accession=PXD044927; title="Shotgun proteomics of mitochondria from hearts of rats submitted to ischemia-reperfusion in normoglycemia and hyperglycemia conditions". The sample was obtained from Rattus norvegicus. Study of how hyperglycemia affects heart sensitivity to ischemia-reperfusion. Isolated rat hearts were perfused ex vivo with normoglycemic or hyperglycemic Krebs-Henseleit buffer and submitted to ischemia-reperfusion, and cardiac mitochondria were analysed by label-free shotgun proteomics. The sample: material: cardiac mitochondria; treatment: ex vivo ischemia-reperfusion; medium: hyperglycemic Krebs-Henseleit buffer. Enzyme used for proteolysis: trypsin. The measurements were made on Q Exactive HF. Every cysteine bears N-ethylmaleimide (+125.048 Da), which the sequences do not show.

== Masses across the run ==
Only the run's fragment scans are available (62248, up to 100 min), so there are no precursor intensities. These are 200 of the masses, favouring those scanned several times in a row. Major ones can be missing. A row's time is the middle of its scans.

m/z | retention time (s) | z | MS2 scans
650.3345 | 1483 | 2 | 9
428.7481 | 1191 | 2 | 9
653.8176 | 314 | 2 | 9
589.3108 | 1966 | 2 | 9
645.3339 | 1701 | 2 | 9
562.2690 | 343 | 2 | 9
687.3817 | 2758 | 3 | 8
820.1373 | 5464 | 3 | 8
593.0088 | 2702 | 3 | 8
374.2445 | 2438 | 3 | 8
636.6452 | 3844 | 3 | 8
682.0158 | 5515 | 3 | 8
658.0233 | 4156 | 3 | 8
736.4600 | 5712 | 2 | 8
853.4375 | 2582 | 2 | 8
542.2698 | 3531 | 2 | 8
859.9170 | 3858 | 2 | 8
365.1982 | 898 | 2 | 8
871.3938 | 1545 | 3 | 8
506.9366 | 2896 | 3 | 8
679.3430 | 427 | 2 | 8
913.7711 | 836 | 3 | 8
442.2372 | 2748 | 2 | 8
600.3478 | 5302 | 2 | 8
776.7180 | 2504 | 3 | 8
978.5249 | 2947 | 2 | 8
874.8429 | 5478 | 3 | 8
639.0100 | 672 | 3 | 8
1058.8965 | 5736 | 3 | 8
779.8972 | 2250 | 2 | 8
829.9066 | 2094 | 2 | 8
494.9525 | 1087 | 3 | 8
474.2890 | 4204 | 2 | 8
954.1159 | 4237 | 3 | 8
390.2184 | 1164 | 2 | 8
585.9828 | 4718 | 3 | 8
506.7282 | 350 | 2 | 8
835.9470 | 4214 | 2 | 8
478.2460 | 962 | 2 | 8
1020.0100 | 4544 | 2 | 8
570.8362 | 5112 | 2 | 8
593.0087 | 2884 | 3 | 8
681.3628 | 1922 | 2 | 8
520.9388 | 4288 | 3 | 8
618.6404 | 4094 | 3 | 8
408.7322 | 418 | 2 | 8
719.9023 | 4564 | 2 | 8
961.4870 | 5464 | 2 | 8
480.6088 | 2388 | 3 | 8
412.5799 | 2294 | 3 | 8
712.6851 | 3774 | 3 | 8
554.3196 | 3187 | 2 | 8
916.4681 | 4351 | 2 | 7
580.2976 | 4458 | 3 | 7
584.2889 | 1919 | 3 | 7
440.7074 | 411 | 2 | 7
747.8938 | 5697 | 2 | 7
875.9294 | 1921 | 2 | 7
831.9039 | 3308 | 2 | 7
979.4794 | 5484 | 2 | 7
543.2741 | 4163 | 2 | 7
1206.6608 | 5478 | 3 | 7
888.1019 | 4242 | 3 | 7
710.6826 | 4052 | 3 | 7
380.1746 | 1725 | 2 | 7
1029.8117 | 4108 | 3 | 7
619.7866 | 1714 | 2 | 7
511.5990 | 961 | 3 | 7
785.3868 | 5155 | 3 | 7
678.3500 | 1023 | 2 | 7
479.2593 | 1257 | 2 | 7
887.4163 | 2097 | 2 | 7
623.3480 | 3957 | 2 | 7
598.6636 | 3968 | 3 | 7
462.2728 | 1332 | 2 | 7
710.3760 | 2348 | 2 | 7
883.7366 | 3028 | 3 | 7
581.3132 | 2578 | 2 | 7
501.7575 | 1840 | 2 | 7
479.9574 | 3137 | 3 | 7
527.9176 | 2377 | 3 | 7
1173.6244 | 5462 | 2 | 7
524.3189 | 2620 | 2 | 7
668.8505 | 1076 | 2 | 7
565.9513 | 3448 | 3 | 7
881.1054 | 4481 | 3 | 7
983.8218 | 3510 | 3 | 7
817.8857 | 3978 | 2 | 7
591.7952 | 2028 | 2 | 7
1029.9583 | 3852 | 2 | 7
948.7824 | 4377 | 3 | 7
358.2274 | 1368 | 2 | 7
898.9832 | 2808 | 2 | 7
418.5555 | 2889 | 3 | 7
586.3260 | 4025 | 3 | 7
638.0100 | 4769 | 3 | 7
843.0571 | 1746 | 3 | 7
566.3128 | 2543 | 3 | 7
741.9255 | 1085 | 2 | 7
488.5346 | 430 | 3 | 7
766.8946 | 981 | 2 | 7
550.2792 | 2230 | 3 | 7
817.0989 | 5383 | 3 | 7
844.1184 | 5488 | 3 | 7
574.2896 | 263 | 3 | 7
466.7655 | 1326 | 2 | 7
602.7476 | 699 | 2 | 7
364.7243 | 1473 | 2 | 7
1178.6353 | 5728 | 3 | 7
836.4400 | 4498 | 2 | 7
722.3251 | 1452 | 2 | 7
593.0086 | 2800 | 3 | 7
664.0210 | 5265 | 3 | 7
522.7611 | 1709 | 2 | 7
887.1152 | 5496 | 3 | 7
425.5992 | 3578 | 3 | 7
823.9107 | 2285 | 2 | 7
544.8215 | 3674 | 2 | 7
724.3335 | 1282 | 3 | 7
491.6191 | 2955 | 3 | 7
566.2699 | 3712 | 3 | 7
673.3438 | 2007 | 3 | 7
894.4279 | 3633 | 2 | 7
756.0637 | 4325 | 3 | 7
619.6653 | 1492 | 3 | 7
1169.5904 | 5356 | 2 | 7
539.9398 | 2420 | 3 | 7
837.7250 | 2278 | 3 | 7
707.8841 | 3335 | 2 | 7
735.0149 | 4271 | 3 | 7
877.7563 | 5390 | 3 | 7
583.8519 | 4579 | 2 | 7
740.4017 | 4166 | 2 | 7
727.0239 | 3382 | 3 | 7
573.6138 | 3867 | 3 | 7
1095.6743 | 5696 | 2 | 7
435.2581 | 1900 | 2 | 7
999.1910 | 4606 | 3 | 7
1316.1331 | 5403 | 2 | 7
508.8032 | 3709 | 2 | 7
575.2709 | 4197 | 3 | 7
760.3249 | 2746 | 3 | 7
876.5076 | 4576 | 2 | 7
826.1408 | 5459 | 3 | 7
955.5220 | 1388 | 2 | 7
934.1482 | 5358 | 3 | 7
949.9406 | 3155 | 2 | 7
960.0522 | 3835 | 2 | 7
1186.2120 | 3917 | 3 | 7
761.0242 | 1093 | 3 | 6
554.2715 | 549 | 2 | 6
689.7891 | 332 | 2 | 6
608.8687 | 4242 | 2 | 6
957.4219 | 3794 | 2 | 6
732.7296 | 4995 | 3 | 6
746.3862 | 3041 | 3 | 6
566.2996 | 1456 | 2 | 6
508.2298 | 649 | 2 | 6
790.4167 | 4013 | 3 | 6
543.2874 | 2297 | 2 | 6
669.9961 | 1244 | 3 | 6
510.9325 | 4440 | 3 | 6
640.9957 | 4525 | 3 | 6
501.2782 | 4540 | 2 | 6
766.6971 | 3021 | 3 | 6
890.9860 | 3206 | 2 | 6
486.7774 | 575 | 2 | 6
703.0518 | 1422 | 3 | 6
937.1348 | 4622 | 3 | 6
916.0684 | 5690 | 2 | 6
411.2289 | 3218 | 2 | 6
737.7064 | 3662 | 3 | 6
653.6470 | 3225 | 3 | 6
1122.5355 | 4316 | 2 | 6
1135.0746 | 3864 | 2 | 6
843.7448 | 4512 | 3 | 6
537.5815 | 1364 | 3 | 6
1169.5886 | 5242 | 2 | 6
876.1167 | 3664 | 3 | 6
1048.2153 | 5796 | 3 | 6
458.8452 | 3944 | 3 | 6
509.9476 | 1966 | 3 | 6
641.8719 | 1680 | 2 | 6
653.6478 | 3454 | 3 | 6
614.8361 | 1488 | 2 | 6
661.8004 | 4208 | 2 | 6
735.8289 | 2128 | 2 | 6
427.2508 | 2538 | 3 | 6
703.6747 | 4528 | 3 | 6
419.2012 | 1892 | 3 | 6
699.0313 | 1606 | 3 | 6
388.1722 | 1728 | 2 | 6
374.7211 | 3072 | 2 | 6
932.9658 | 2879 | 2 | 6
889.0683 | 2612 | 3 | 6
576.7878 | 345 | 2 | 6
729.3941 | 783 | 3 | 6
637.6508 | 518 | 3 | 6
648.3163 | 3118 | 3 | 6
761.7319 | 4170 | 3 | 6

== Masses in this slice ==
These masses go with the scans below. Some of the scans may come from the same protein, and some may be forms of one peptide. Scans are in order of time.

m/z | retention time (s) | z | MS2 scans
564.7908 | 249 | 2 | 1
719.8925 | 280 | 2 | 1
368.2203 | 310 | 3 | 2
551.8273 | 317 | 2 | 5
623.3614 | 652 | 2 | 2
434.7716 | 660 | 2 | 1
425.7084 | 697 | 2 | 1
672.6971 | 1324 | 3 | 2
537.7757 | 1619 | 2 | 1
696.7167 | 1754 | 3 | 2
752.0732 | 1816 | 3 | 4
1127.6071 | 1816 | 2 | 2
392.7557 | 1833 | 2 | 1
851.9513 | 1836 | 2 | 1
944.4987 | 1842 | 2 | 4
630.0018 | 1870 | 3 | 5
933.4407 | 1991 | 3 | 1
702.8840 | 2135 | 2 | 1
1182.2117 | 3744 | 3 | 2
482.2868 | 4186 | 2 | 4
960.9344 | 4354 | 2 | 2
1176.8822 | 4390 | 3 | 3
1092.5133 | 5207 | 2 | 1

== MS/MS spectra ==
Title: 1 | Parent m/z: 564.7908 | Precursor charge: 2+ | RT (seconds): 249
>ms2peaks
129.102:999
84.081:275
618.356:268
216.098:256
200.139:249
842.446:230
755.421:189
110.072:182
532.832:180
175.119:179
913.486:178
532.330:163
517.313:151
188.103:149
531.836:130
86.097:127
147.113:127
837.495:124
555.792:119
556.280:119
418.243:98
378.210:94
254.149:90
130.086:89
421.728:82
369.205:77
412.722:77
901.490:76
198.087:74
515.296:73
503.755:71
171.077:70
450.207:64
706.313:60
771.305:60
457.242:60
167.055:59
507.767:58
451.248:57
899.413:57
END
Matched peaks: 175.119 (y1 +R), 418.243 (y4 +ATA), 517.313 (y5 +V), 618.356 (y6 +T), 755.421 (y7 +H), 378.210 (y7^2+), 842.446 (y8 +S), 421.728 (y8^2+), 913.486 (y9 +A), 457.242 (y9^2+), 507.767 (y10^2+ +T), 216.098 (b2 +NT), 369.205 (y7-18^2+), 412.722 (y8-18^2+), 198.087 (b2-18), 188.103 (a2), 555.792 (parent-18^2+), 556.280 (parent-17^2+), 110.072 (imm H)
Candidate peptides:
- NTASHTVATAR (prob. 99%)
Source protein: Solute carrier family 12 member 7 (Slc12a7, Q5RK27)

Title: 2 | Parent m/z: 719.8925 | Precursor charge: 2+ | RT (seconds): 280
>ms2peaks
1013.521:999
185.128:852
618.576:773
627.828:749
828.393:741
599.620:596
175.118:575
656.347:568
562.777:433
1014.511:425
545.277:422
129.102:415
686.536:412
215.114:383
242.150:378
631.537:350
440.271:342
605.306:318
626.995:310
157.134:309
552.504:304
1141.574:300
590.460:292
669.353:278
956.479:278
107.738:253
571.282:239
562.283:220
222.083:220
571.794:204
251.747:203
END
Matched peaks: 175.118 (y1 +R), 440.271 (y3 +HK), 656.347 (y5 +SE), 828.393 (y7 +GD), 956.479 (y8 +K), 1013.521 (y9 +G), 1141.574 (y10 +Q), 571.282 (y10^2+), 627.828 (y11^2+ +L), 185.128 (b2 +AL), 562.283 (y10-18^2+), 562.777 (y10-17^2+), 157.134 (a2), 242.150 (LQ internal)
Candidate peptides:
- ALLQGKGDSEHKR (prob. 99%)
Source protein: Myosin-9 (Myh9, Q62812)

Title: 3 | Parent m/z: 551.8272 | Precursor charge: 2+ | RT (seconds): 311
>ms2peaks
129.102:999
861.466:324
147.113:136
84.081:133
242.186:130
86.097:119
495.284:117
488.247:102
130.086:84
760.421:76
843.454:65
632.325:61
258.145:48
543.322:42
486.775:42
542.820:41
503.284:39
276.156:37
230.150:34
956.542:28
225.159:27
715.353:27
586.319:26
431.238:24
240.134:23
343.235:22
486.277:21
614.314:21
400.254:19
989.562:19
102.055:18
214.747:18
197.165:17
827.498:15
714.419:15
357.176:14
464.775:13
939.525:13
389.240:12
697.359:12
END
Matched peaks: 147.113 (y1 +K), 276.156 (y2 +E), 389.240 (y3 +L), 503.284 (y4 +N), 632.325 (y5 +E), 760.421 (y6 +K), 861.466 (y7 +T), 431.238 (y7^2+), 989.562 (y8 +K), 495.284 (y8^2+), 242.186 (b2 +LK), 343.235 (b3 +T), 714.419 (b6 +KEN), 827.498 (b7 +L), 956.542 (b8 +E), 129.102 (y1-18), 130.086 (y1-17), 258.145 (y2-18), 614.314 (y5-18), 843.454 (y7-18), 486.277 (y8-18^2+), 486.775 (y8-17^2+), 225.159 (b2-17), 939.525 (b8-17), 542.820 (parent-18^2+), 230.150 (KT internal), 357.176 (ENL internal), 84.081 (imm K-17), 86.097 (imm L/I), 102.055 (imm E), 543.322 (parent-18^2+ iso1)
Candidate peptides:
- LKTKENLEK (prob. 99%)
Source protein: Caveolae-associated protein 1 (Cavin1, P85125)

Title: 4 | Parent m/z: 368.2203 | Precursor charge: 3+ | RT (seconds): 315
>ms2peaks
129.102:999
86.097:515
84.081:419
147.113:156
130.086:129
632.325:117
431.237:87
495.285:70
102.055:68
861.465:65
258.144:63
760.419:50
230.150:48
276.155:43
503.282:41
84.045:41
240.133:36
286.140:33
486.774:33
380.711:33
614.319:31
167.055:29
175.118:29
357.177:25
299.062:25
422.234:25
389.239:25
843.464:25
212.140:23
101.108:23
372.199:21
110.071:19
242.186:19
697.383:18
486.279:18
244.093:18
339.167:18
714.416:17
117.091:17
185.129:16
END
The same neutral mass as scan 3, in a different charge state and at about the same time. Recurring here: scan 3's y2, y3, y4, y5, y6, y7, y7^2+ and y8^2+.
Matched peaks: 147.113 (y1 +K), 276.155 (y2 +E), 389.239 (y3 +L), 503.282 (y4 +N), 632.325 (y5 +E), 760.419 (y6 +K), 380.711 (y6^2+), 861.465 (y7 +T), 431.237 (y7^2+), 495.285 (y8^2+ +K), 242.186 (b2 +LK), 714.416 (b6), 129.102 (y1-18), 130.086 (y1-17), 258.144 (y2-18), 614.319 (y5-18), 372.199 (y6-17^2+), 843.464 (y7-18), 422.234 (y7-18^2+), 486.279 (y8-18^2+), 486.774 (y8-17^2+), 697.383 (b6-17), 212.140 (KT-18 internal), 230.150 (KT internal), 244.093 (EN internal), 339.167 (ENL-18 internal), 357.177 (ENL internal), 84.045 (imm E-18), 84.081 (imm K-17), 86.097 (imm L/I), 101.108 (imm K), 102.055 (imm E)
Candidate peptides:
- LKTKENLEK (prob. 99%)
Source protein: Caveolae-associated protein 1 (Cavin1, P85125)

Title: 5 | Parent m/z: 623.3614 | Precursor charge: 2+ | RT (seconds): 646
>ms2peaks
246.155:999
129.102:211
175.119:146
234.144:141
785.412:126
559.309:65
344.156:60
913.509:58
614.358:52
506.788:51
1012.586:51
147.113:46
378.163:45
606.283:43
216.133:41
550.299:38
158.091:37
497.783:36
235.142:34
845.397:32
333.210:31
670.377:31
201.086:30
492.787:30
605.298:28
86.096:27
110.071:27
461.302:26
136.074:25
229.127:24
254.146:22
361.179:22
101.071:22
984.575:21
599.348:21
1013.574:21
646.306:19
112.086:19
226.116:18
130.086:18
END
Matched peaks: 147.113 (y1 +K), 234.144 (y2 +S), 333.210 (y3 +V), 461.302 (y4 +K), 599.348 (b5), 670.377 (b6 +A), 785.412 (b7 +D), 913.509 (b8 +K), 1012.586 (b9 +V), 506.788 (b9^2+), 550.299 (b10^2+ +S), 129.102 (y1-18), 130.086 (y1-17), 216.133 (y2-18), 559.309 (y5-17), 497.783 (b9-18^2+), 984.575 (a9), 614.358 (parent-18^2+), 86.096 (imm L/I), 112.086 (imm R-17)
Candidate peptides:
- VRTELADKVSK (prob. 99%)
Source protein: Myosin-9 (Myh9, Q62812)

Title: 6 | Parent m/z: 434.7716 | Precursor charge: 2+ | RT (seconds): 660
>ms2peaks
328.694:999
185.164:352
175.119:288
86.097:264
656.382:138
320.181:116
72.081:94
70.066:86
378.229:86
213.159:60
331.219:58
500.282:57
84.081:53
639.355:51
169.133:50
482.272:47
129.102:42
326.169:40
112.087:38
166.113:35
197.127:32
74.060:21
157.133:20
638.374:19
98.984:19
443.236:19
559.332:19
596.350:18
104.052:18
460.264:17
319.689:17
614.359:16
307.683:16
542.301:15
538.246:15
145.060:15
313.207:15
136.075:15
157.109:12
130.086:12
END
Matched peaks: 175.119 (y1 +R), 331.219 (y2 +R), 460.264 (y3 +E), 559.332 (y4 +V), 656.382 (y5 +P), 328.694 (y5^2+), 378.229 (y6^2+ +V), 213.159 (b2 +LV), 157.109 (y1-18), 313.207 (y2-18), 443.236 (y3-17), 542.301 (y4-17), 638.374 (y5-18), 639.355 (y5-17), 319.689 (y5-18^2+), 320.181 (y5-17^2+), 185.164 (a2), 169.133 (VP-28 internal), 197.127 (VP internal), 326.169 (PVE internal), 482.272 (PVER internal), 70.066 (imm P), 72.081 (imm V), 86.097 (imm L/I), 112.087 (imm R-17)
Candidate peptides:
- LVPVERR (prob. 99%)
Source protein: Caveolae-associated protein 1 (Cavin1, P85125)

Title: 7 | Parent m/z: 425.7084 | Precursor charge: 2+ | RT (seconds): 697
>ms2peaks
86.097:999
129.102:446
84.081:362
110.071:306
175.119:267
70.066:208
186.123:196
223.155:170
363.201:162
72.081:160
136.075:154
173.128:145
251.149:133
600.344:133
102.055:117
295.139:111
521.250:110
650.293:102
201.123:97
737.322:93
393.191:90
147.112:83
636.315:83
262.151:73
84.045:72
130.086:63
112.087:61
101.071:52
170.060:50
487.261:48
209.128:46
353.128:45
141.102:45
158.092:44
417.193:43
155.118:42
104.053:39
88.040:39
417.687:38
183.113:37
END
Matched peaks: 175.119 (y1 +R), 262.151 (y2 +S), 393.191 (y3 +M), 521.250 (y4 +Q), 650.293 (y5 +E), 737.322 (y6 +S), 201.123 (b2 +LS), 158.092 (y1-17), 183.113 (b2-18), 173.128 (a2), 417.193 (parent-17^2+), 84.045 (imm E-18), 86.097 (imm L/I), 101.071 (imm Q), 102.055 (imm E), 104.053 (imm M), 112.087 (imm R-17)
Candidate peptides:
- LSEQMSR (prob. 99%)
Source protein: Hedgehog acyltransferase-like (Hhatl, D4A9P9)

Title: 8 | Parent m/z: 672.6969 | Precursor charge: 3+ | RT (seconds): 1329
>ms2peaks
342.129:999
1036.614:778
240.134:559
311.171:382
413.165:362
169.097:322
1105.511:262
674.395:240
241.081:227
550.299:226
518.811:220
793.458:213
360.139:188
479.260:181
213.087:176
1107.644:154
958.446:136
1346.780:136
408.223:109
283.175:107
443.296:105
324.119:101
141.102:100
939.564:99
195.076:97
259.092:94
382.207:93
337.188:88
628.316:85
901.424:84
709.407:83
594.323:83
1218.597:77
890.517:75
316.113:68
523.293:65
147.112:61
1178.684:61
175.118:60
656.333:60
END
Matched peaks: 147.112 (y1 +K), 443.296 (y4 +PAK), 939.564 (y9), 1036.614 (y10 +P), 518.811 (y10^2+), 1107.644 (y11 +A), 1178.684 (y12 +A), 1346.780 (y14 +PA), 709.407 (y15^2+ +A), 793.458 (y17^2+ +PA), 259.092 (b2 +[Acetyl]-SE), 360.139 (b3 +T), 241.081 (b2-18), 342.129 (b3-18), 413.165 (b4-18), 141.102 (AP-28 internal), 169.097 (AP internal), 240.134 (APA internal), 311.171 (APAA internal), 337.188 (PAAP internal), 408.223 (PAAPA internal), 479.260 (PAAPAA internal), 594.323 (PPAEKA internal)
Candidate peptides:
- [Acetyl]-SETAPAAPAAAPPAEKAPAKK (prob. 99%)
Source protein: a variant or close relative of Histone H1.4 (H1-4, P15865)

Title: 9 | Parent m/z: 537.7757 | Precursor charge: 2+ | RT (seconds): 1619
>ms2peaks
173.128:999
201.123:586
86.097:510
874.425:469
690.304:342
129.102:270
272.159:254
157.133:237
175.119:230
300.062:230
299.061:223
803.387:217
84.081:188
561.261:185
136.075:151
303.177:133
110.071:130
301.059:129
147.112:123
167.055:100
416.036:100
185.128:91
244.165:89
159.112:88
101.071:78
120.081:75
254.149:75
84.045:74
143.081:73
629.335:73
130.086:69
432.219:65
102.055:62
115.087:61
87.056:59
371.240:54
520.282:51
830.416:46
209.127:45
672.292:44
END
Matched peaks: 175.119 (y1 +R), 303.177 (y2 +Q), 432.219 (y3 +E), 561.261 (y4 +E), 690.304 (y5 +E), 803.387 (y6 +L), 874.425 (y7 +A), 201.123 (b2 +SL), 272.159 (b3 +A), 672.292 (y5-18), 254.149 (b3-18), 173.128 (a2), 244.165 (a3), 157.133 (LA-28 internal), 185.128 (LA internal), 84.045 (imm E-18), 86.097 (imm L/I), 101.071 (imm Q), 102.055 (imm E)
Candidate peptides:
- SLALEEEQR (prob. 99%)
Source protein: Hedgehog acyltransferase-like (Hhatl, D4A9P9)

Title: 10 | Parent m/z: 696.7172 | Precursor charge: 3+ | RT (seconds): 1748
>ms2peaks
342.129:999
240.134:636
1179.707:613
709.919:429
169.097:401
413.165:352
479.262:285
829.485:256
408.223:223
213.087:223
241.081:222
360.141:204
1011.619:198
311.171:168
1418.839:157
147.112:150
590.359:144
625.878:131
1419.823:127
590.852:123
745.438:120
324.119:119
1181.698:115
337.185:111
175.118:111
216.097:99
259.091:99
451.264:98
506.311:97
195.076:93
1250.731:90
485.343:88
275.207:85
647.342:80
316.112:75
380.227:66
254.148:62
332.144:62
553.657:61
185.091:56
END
Matched peaks: 147.112 (y1 +K), 275.207 (y2 +K), 485.343 (y4 +PI), 1011.619 (y9), 506.311 (y9^2+), 1179.707 (y11 +PA), 590.359 (y11^2+), 1250.731 (y12 +A), 625.878 (y12^2+), 1418.839 (y14 +PA), 709.919 (y14^2+), 745.438 (y15^2+ +A), 829.485 (y17^2+ +PA), 259.091 (b2 +[Acetyl]-SE), 360.141 (b3 +T), 241.081 (b2-18), 342.129 (b3-18), 413.165 (b4-18), 332.144 (a3), 169.097 (AP internal), 240.134 (APA internal), 311.171 (APAA internal), 337.185 (PAAP internal), 408.223 (PAAPA internal), 479.262 (PAAPAA internal)
Candidate peptides:
- [Acetyl]-SETAPAAPAAPAPAEKTPIKK (prob. 99%)
Source protein: Histone H1.4 (H1-4, P15865)

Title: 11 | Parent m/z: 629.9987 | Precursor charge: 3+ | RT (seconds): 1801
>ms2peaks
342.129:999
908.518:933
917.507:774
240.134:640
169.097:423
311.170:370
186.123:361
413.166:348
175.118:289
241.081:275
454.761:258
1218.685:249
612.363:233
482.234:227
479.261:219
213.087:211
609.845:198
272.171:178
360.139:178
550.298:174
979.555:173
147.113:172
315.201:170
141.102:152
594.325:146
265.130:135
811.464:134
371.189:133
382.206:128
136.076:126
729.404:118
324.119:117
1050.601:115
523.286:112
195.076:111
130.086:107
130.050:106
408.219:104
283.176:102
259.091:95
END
Relative to scan 8, the neutral mass is about 128.09 Da lighter. Shared peaks include that scan's b2, b3 and y1. Moved by the same mass, divided by the ion's charge: scan 8's y4 to 315.201 (y3 here), y9 to 811.464 (y8 here), y10 to 908.518 (y9 here), y10^2+ to 454.761 (y9^2+ here), y11 to 979.555 (y10 here).
Matched peaks: 147.113 (y1 +K), 315.201 (y3 +PA), 811.464 (y8), 908.518 (y9 +P), 454.761 (y9^2+), 979.555 (y10 +A), 1050.601 (y11 +A), 1218.685 (y13 +PA), 609.845 (y13^2+), 729.404 (y16^2+ +PAA), 130.050 (b1 +[Acetyl]-S), 259.091 (b2 +E), 360.139 (b3 +T), 130.086 (y1-17), 241.081 (b2-18), 342.129 (b3-18), 413.166 (b4-18), 141.102 (AP-28 internal), 169.097 (AP internal), 240.134 (APA internal), 311.170 (APAA internal), 479.261 (PAAPAA internal), 523.286 (PPAEK internal), 594.325 (PPAEKA internal)
Candidate peptides:
- [Acetyl]-SETAPAAPAAAPPAEKAPAK (prob. 99%)
Source protein: a variant or close relative of Histone H1.4 (H1-4, P15865)

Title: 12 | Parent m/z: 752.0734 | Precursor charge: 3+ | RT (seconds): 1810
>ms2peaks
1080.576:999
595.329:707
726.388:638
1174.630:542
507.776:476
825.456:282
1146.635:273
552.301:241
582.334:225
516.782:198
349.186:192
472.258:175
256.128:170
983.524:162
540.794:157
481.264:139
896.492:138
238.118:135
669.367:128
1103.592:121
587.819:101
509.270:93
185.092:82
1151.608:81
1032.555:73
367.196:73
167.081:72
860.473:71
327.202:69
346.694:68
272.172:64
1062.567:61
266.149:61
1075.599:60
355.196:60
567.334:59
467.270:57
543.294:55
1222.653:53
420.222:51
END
Matched peaks: 272.172 (y2 +PR), 582.334 (y6), 669.367 (y7 +S), 726.388 (y8 +G), 825.456 (y9 +V), 896.492 (y10 +A), 983.524 (y11 +S), 1080.576 (y12 +P), 540.794 (y12^2+), 1151.608 (y13 +A), 1222.653 (y14 +A), 467.270 (b5), 595.329 (b6 +Q), 346.694 (b7^2+ +P), 860.473 (b9 +PA), 481.264 (b10^2+ +T), 1032.555 (b11 +A), 516.782 (b11^2+), 1103.592 (b12 +A), 552.301 (b12^2+), 1174.630 (b13 +A), 587.819 (b13^2+), 1062.567 (y12-18), 472.258 (b10-18^2+), 507.776 (b11-18^2+), 543.294 (b12-18^2+), 567.334 (a6), 1075.599 (a12), 1146.635 (a13), 167.081 (PS-18 internal), 185.092 (PS internal), 238.118 (APS-18 internal), 256.128 (APS internal), 266.149 (PPA internal), 355.196 (PSAV internal), 367.196 (PPAT internal), 509.270 (PPATAA internal)
Candidate peptides:
- RAPAAQPPATAAAPSAVGSPAAAPR (prob. 99%)
Source protein: RCG21454 (Zbed5, A6J0P3)

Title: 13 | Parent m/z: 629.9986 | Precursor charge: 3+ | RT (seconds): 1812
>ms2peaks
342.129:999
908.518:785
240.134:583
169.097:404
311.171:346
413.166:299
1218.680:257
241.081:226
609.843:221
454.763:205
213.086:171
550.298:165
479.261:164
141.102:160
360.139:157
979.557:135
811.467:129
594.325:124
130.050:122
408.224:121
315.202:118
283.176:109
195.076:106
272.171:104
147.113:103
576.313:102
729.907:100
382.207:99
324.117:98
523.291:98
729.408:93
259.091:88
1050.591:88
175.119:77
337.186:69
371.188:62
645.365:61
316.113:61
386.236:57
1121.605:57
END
The same precursor as scan 11 and at about the same time. Shared peaks include scan 11's y8, y9, y9^2+, y10, y11, y13, y13^2+ and y16^2+.
Matched peaks: 147.113 (y1 +K), 315.202 (y3 +PA), 386.236 (y4 +A), 811.467 (y8), 908.518 (y9 +P), 454.763 (y9^2+), 979.557 (y10 +A), 1050.591 (y11 +A), 1218.680 (y13 +PA), 609.843 (y13^2+), 645.365 (y14^2+ +A), 729.408 (y16^2+ +PA), 130.050 (b1 +[Acetyl]-S), 259.091 (b2 +E), 360.139 (b3 +T), 241.081 (b2-18), 342.129 (b3-18), 413.166 (b4-18), 141.102 (AP-28 internal), 169.097 (AP internal), 240.134 (APA internal), 311.171 (APAA internal), 337.186 (PAAP internal), 408.224 (PAAPA internal), 479.261 (PAAPAA internal), 594.325 (PPAEKA internal), 729.907 (y16^2+ iso1)
Candidate peptides:
- [Acetyl]-SETAPAAPAAAPPAEKAPAK (prob. 99%)
Source protein: a variant or close relative of Histone H1.4 (H1-4, P15865)

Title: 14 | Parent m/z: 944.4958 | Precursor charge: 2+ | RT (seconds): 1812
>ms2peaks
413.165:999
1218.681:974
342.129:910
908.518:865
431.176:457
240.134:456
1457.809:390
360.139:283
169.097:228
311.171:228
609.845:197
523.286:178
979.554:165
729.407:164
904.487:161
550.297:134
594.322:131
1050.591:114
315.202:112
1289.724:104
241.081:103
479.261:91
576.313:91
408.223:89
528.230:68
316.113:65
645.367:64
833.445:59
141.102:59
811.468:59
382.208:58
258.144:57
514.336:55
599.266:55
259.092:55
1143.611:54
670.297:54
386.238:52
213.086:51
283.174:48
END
Same neutral mass as scan 11, in a different charge state and at about the same time. Shared peaks include that scan's y3, y8, y9, y10, y11, y13, y13^2+ and y16^2+.
Matched peaks: 315.202 (y3 +PAK), 386.238 (y4 +A), 514.336 (y5 +K), 811.468 (y8 +PAE), 908.518 (y9 +P), 979.554 (y10 +A), 1050.591 (y11 +A), 1218.681 (y13 +PA), 609.845 (y13^2+), 1289.724 (y14 +A), 645.367 (y14^2+), 1457.809 (y16 +PA), 729.407 (y16^2+), 259.092 (b2 +[Acetyl]-SE), 360.139 (b3 +T), 431.176 (b4 +A), 528.230 (b5 +P), 599.266 (b6 +A), 670.297 (b7 +A), 241.081 (b2-18), 342.129 (b3-18), 413.165 (b4-18), 141.102 (AP-28 internal), 169.097 (AP internal), 240.134 (APA internal), 258.144 (EK internal), 311.171 (APAA internal), 408.223 (PAAPA internal), 479.261 (PAAPAA internal), 523.286 (PPAEK internal), 594.322 (PPAEKA internal)
Candidate peptides:
- [Acetyl]-SETAPAAPAAAPPAEKAPAK (prob. 99%)
Source protein: a variant or close relative of Histone H1.4 (H1-4, P15865)

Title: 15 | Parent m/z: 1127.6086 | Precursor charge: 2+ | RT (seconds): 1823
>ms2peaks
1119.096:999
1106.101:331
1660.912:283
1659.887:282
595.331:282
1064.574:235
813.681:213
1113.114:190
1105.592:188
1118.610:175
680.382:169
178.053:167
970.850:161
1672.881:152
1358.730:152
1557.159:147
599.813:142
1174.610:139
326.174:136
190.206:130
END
Matched peaks: 1659.887 (y19), 595.331 (b6), 1358.730 (b15), 1672.881 (b19), 1118.610 (parent-18^2+), 1119.096 (parent-17^2+)
Candidate peptides:
- RAPAAQPPATAAAPSAVGSPAAAPR (prob. 60%)
Source protein: RCG21454 (Zbed5, A6J0P3), if the peptide is right

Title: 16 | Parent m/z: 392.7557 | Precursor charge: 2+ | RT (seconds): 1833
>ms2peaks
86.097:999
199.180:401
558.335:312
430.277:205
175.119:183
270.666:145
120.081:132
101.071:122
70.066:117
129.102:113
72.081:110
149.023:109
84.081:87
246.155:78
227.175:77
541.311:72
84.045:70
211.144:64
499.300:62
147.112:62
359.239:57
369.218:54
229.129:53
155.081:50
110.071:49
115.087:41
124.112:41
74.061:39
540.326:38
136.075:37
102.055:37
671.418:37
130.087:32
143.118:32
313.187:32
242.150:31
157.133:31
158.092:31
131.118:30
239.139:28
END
Matched peaks: 175.119 (y1 +R), 246.155 (y2 +A), 359.239 (y3 +I), 430.277 (y4 +A), 558.335 (y5 +Q), 671.418 (y6 +L), 227.175 (b2 +LL), 158.092 (y1-17), 229.129 (y2-17), 541.311 (y5-17), 199.180 (a2), 242.150 (LQ internal), 313.187 (LQA internal), 84.045 (imm Q-17), 86.097 (imm L/I), 101.071 (imm Q)
Candidate peptides:
- LLQAIAR (prob. 95%)
Source protein: Solute carrier family 12 member 7 (Slc12a7, Q5RK27) (or a close relative)

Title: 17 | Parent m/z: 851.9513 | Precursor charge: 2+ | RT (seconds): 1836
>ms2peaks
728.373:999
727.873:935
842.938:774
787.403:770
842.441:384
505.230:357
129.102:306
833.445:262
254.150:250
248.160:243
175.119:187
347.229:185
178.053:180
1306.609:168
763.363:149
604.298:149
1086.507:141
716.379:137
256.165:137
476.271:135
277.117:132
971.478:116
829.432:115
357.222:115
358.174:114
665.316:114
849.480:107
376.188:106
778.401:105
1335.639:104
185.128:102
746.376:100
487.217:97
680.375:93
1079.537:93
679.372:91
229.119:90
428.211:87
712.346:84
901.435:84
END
Matched peaks: none
Candidate peptides: no peptide assigned

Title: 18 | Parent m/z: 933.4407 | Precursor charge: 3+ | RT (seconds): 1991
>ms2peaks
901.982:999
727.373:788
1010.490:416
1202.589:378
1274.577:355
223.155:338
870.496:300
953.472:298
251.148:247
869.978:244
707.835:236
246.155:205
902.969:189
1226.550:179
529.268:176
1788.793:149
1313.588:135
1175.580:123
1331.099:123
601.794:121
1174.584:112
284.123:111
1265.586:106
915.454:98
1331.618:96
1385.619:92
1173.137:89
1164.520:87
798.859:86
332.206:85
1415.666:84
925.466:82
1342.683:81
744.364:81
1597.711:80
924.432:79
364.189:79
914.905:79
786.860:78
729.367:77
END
Matched peaks: 246.155 (y2 +AR), 529.268 (y5 +PGE), 727.373 (y7 +PT), 364.189 (y7^2+), 953.472 (y9 +PE), 1010.490 (y10 +G), 1226.550 (y12 +SE), 1313.588 (y13 +S), 798.859 (y16^2+ +PDA), 1274.577 (y24^2+), 1331.099 (y25^2+ +I), 251.148 (b2 +HI), 1202.589 (b10), 601.794 (b10^2+), 707.835 (b12^2+ +PD), 786.860 (b14^2+ +AS), 1788.793 (b16 +SE), 1265.586 (y24-18^2+), 332.206 (b3-18), 914.905 (b17-17^2+), 223.155 (a2), 284.123 (PDA internal)
Candidate peptides:
- HIVERPYSGYPDASSEGPEPTPGEAR (prob. 90%)
Source protein: Caveolae-associated protein 1 (Cavin1, P85125)

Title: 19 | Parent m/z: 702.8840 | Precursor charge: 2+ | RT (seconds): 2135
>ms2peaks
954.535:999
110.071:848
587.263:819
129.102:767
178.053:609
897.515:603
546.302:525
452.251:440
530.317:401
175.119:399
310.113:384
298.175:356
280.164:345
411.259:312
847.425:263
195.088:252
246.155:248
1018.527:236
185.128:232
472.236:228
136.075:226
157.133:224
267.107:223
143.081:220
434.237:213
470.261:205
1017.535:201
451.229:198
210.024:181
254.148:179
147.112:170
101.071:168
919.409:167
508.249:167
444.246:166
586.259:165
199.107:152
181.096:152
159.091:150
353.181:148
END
Matched peaks: 175.119 (y1 +R), 246.155 (y2 +A), 897.515 (y8), 954.535 (y9 +G), 546.302 (y10^2+ +H), 185.128 (b2 +LA), 451.229 (b4 +EH), 508.249 (b5 +G), 157.133 (a2), 101.071 (imm Q), 110.071 (imm H)
Candidate peptides:
- LAEHGPLAQIEAR (prob. 99%)
Source protein: Hedgehog acyltransferase-like (Hhatl, D4A9P9)

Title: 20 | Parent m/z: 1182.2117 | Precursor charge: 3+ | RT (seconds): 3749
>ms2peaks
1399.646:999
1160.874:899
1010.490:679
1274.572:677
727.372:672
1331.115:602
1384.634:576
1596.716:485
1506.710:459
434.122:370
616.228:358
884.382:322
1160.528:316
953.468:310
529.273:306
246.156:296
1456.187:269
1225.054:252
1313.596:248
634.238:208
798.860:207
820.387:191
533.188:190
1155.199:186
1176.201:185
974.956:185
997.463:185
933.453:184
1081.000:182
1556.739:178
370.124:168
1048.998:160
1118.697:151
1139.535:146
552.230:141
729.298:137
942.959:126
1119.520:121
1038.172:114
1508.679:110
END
Against scan 18, the neutral mass is about 746.31 Da heavier. Recurring here: that scan's y5, y7, y9, y10, y13, y16^2+, y24^2+ and y25^2+. Moved by the same mass, divided by the ion's charge: that scan's b2 to 997.463 (b8 here), b10^2+ to 974.956 (b16^2+ here), b12^2+ to 1081.000 (b18^2+ here).
Matched peaks: 246.156 (y2 +AR), 529.273 (y5 +PGE), 727.372 (y7 +PT), 953.468 (y9 +PE), 1010.490 (y10 +G), 1139.535 (y11 +E), 1313.596 (y13 +SS), 1384.634 (y14 +A), 1596.716 (y16 +PD), 798.860 (y16^2+), 1160.528 (y22^2+), 1225.054 (y23^2+ +E), 1274.572 (y24^2+ +V), 1331.115 (y25^2+ +I), 1399.646 (y26^2+ +H), 1456.187 (y27^2+ +L), 1506.710 (y28^2+ +T), 434.122 (b3 +[Acetyl]-M[Oxidation]ED), 533.188 (b4 +V), 634.238 (b5 +T), 884.382 (b7 +LH), 997.463 (b8 +I), 974.956 (b16^2+), 1081.000 (b18^2+ +PD), 1508.679 (b27^2+), 370.124 (b3-64), 616.228 (b5-18), 820.387 (b7-64), 1160.874 (parent-64^3+), 1176.201 (parent-18^3+)
Candidate peptides:
- [Acetyl]-M[Oxidation]EDVTLHIVERPYSGYPDASSEGPEPTPGEAR (prob. 99%)
Source protein: Caveolae-associated protein 1 (Cavin1, P85125)

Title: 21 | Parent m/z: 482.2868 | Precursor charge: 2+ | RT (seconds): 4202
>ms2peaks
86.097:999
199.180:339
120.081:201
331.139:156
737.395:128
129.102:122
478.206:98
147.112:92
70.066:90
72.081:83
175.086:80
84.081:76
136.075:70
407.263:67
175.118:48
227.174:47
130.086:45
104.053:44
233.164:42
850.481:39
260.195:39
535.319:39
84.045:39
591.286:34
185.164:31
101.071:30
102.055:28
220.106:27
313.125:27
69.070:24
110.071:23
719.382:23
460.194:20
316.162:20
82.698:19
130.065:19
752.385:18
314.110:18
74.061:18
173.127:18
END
Matched peaks: 147.112 (y1 +K), 260.195 (y2 +L), 407.263 (y3 +F), 850.481 (y7), 129.102 (y1-18), 130.086 (y1-17), 173.127 (a2), 84.081 (imm K-17), 86.097 (imm L/I), 120.081 (imm F)
Candidate peptides:
- LSGIWFLK (prob. 60%)
Source protein: RCG64269 (Lcn4l2, A6JTH8), if the peptide is right

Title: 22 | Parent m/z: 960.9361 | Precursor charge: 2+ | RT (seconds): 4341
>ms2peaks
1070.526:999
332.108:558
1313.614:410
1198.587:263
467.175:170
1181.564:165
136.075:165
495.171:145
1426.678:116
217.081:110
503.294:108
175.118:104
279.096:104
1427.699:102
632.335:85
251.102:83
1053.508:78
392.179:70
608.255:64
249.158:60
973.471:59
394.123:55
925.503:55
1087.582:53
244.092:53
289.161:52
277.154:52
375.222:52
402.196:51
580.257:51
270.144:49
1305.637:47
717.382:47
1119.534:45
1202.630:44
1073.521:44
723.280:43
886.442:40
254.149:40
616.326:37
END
Matched peaks: 175.118 (y1 +R), 289.161 (y2 +N), 503.294 (y4 +TI), 632.335 (y5 +E), 973.471 (y7 +CL), 1070.526 (y8 +P), 1198.587 (y9 +Q), 1313.614 (y10 +D), 217.081 (b2 +TD), 332.108 (b3 +D), 495.171 (b4 +Y), 608.255 (b5 +L), 723.280 (b6 +D), 1053.508 (y8-17), 1181.564 (y9-17), 467.175 (a4), 580.257 (a5), 244.092 (DQ internal), 249.158 (YL-28 internal), 251.102 (DY-28 internal), 277.154 (YL internal), 279.096 (DY internal), 392.179 (DYL internal), 394.123 (DDY internal), 136.075 (imm Y)
Candidate peptides:
- TDDYLDQPCLETINR (prob. 99%)
Source protein: Rab GDP dissociation inhibitor alpha (Gdi1, P50398)

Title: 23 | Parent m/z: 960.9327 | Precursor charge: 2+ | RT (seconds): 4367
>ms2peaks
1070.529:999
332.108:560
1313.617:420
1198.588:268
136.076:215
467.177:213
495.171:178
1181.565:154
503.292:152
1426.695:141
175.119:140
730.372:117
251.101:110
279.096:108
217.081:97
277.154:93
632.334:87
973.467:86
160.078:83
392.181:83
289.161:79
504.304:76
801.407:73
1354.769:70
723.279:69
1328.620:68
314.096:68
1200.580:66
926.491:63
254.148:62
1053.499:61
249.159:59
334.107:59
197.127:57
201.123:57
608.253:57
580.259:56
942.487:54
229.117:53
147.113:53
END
The same precursor as scan 22 and at about the same time. The peaks in common include scan 22's y1, y2, y4, y5, y7, y8, y9 and y10.
Matched peaks: 175.119 (y1 +R), 289.161 (y2 +N), 503.292 (y4 +TI), 632.334 (y5 +E), 973.467 (y7 +CL), 1070.529 (y8 +P), 1198.588 (y9 +Q), 1313.617 (y10 +D), 1426.695 (y11 +L), 217.081 (b2 +TD), 332.108 (b3 +D), 495.171 (b4 +Y), 608.253 (b5 +L), 723.279 (b6 +D), 1053.499 (y8-17), 1181.565 (y9-17), 314.096 (b3-18), 467.177 (a4), 580.259 (a5), 201.123 (LD-28 internal), 229.117 (LD internal), 249.159 (YL-28 internal), 251.101 (DY-28 internal), 277.154 (YL internal), 279.096 (DY internal), 392.181 (DYL internal), 136.076 (imm Y)
Candidate peptides:
- TDDYLDQPCLETINR (prob. 99%)
Source protein: Rab GDP dissociation inhibitor alpha (Gdi1, P50398)

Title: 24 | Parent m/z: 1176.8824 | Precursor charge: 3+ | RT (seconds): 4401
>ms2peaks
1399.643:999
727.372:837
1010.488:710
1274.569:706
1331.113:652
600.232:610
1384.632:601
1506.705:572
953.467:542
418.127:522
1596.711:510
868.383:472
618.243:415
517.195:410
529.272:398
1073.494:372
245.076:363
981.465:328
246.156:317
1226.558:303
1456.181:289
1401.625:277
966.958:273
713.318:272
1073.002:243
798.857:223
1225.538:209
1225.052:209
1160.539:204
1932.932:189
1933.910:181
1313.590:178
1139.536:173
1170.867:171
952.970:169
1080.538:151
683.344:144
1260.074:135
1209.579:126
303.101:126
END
Compared with scan 20, this peptide measures about 15.99 Da lighter. Recurring here: that scan's y16^2+, y22^2+, y23^2+, y24^2+, y25^2+, y26^2+, y27^2+ and y28^2+. Shifted by that mass: that scan's b3 to 418.127, b4 to 517.195, b5 to 618.243, b7 to 868.383, b8 to 981.465.
Matched peaks: 246.156 (y2 +AR), 529.272 (y5 +PGE), 727.372 (y7 +PT), 953.467 (y9 +PE), 1010.488 (y10 +G), 1139.536 (y11 +E), 1226.558 (y12 +S), 1313.590 (y13 +S), 1384.632 (y14 +A), 1596.711 (y16 +PD), 798.857 (y16^2+), 1160.539 (y22^2+), 1225.052 (y23^2+ +E), 1274.569 (y24^2+ +V), 1331.113 (y25^2+ +I), 1399.643 (y26^2+ +H), 1456.181 (y27^2+ +L), 1506.705 (y28^2+ +T), 303.101 (b2 +[Acetyl]-ME), 418.127 (b3 +D), 517.195 (b4 +V), 618.243 (b5 +T), 868.383 (b7 +LH), 981.465 (b8 +I), 1080.538 (b9 +V), 1209.579 (b10 +E), 683.344 (b11^2+ +R), 1932.932 (b16), 966.958 (b16^2+), 1073.002 (b18^2+ +PD), 1260.074 (b22^2+), 1401.625 (b25^2+ +GPE), 600.232 (b5-18), 713.318 (b6-18), 1170.867 (parent-18^3+), 245.076 (ED internal), 1073.494 (b18^2+ iso1)
Candidate peptides:
- [Acetyl]-MEDVTLHIVERPYSGYPDASSEGPEPTPGEAR (prob. 99%)
Source protein: Caveolae-associated protein 1 (Cavin1, P85125)

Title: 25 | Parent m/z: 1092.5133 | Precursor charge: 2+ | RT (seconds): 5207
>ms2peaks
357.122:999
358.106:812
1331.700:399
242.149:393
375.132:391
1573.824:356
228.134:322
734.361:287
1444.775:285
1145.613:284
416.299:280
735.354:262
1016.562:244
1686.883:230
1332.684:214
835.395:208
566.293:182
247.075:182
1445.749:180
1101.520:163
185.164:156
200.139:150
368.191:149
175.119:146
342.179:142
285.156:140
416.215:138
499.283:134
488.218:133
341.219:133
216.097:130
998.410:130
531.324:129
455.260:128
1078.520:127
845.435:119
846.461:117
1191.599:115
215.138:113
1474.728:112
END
Matched peaks: 247.075 (y1 +C), 375.132 (y2 +Q), 488.218 (y3 +L), 416.215 (b4), 357.122 (y2-18), 358.106 (y2-17), 998.410 (b9-17), 341.219 (LNL internal), 342.179 (VQN internal), 455.260 (VQNL internal)
Candidate peptides:
- ISNTYGTDYVQNLNLLQC (prob. 90%)
Source protein: NADH-ubiquinone oxidoreductase chain 4L (Mt-nd4l, P05507)
Probable co-eluting peptide: NGLTLIELWEGLTVDDIRK (2+), giving 285.156 (b3), 416.299 (y3), 531.324 (y4), 1145.613 (y10), 1331.700 (y11), 1444.775 (y12), 1573.824 (y13)

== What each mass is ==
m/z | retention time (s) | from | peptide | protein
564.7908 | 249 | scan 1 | NTASHTVATAR | Slc12a7
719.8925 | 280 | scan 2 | ALLQGKGDSEHKR | Myh9
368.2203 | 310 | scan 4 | LKTKENLEK | Cavin1
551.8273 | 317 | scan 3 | LKTKENLEK | Cavin1
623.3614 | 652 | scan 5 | VRTELADKVSK | Myh9
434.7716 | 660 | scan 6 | LVPVERR | Cavin1
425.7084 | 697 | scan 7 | LSEQMSR | Hhatl
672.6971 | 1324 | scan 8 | [Acetyl]-SETAPAAPAAAPPAEKAPAKK | a variant or close relative of H1-4
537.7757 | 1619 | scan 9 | SLALEEEQR | Hhatl
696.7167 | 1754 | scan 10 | [Acetyl]-SETAPAAPAAPAPAEKTPIKK | H1-4
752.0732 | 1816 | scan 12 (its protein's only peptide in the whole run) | RAPAAQPPATAAAPSAVGSPAAAPR | Zbed5 (rests on one peptide)
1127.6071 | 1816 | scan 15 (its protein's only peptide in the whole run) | RAPAAQPPATAAAPSAVGSPAAAPR (uncertain) | Zbed5, if the peptide is right (rests on one peptide)
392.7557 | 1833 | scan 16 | LLQAIAR | Slc12a7 (or a close relative)
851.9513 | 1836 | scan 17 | unassigned | -
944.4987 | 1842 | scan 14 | [Acetyl]-SETAPAAPAAAPPAEKAPAK | a variant or close relative of H1-4
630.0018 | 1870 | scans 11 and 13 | [Acetyl]-SETAPAAPAAAPPAEKAPAK | a variant or close relative of H1-4
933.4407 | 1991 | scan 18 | HIVERPYSGYPDASSEGPEPTPGEAR | Cavin1
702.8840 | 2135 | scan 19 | LAEHGPLAQIEAR | Hhatl
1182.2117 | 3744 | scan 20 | [Acetyl]-M[Oxidation]EDVTLHIVERPYSGYPDASSEGPEPTPGEAR | Cavin1
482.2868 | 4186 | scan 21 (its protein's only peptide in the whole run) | LSGIWFLK (uncertain) | Lcn4l2, if the peptide is right (rests on one peptide)
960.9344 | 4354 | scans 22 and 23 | TDDYLDQPCLETINR | Gdi1
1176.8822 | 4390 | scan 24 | [Acetyl]-MEDVTLHIVERPYSGYPDASSEGPEPTPGEAR | Cavin1
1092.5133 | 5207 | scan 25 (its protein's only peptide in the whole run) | ISNTYGTDYVQNLNLLQC | Mt-nd4l (rests on one peptide)

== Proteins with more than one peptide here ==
- Scans 1 and 16: 2 peptides of Solute carrier family 12 member 7 (Slc12a7, Q5RK27). These scans cover residues 529-535 and 957-967 of its 1083 residues. 1 of the peptides could also come from a close relative.
- Scans 2 and 5: 2 peptides of Myosin-9 (Myh9, Q62812). These scans cover residues 1235-1247 and 1267-1277 of its 1961 residues.
- Scans 3, 4, 6, 18, 20 and 24: 4 peptides of Caveolae-associated protein 1 (Cavin1, P85125). These scans cover residues 1-32, 259-267 and 283-289 of its 392 residues.
- Scans 7, 9 and 19: 3 peptides of Hedgehog acyltransferase-like (Hhatl, D4A9P9). These scans cover residues 405-424 and 488-496 of its 503 residues.
- Scans 8, 10, 11, 13 and 14: 3 peptides of Histone H1.4 (H1-4, P15865) or of its close relatives.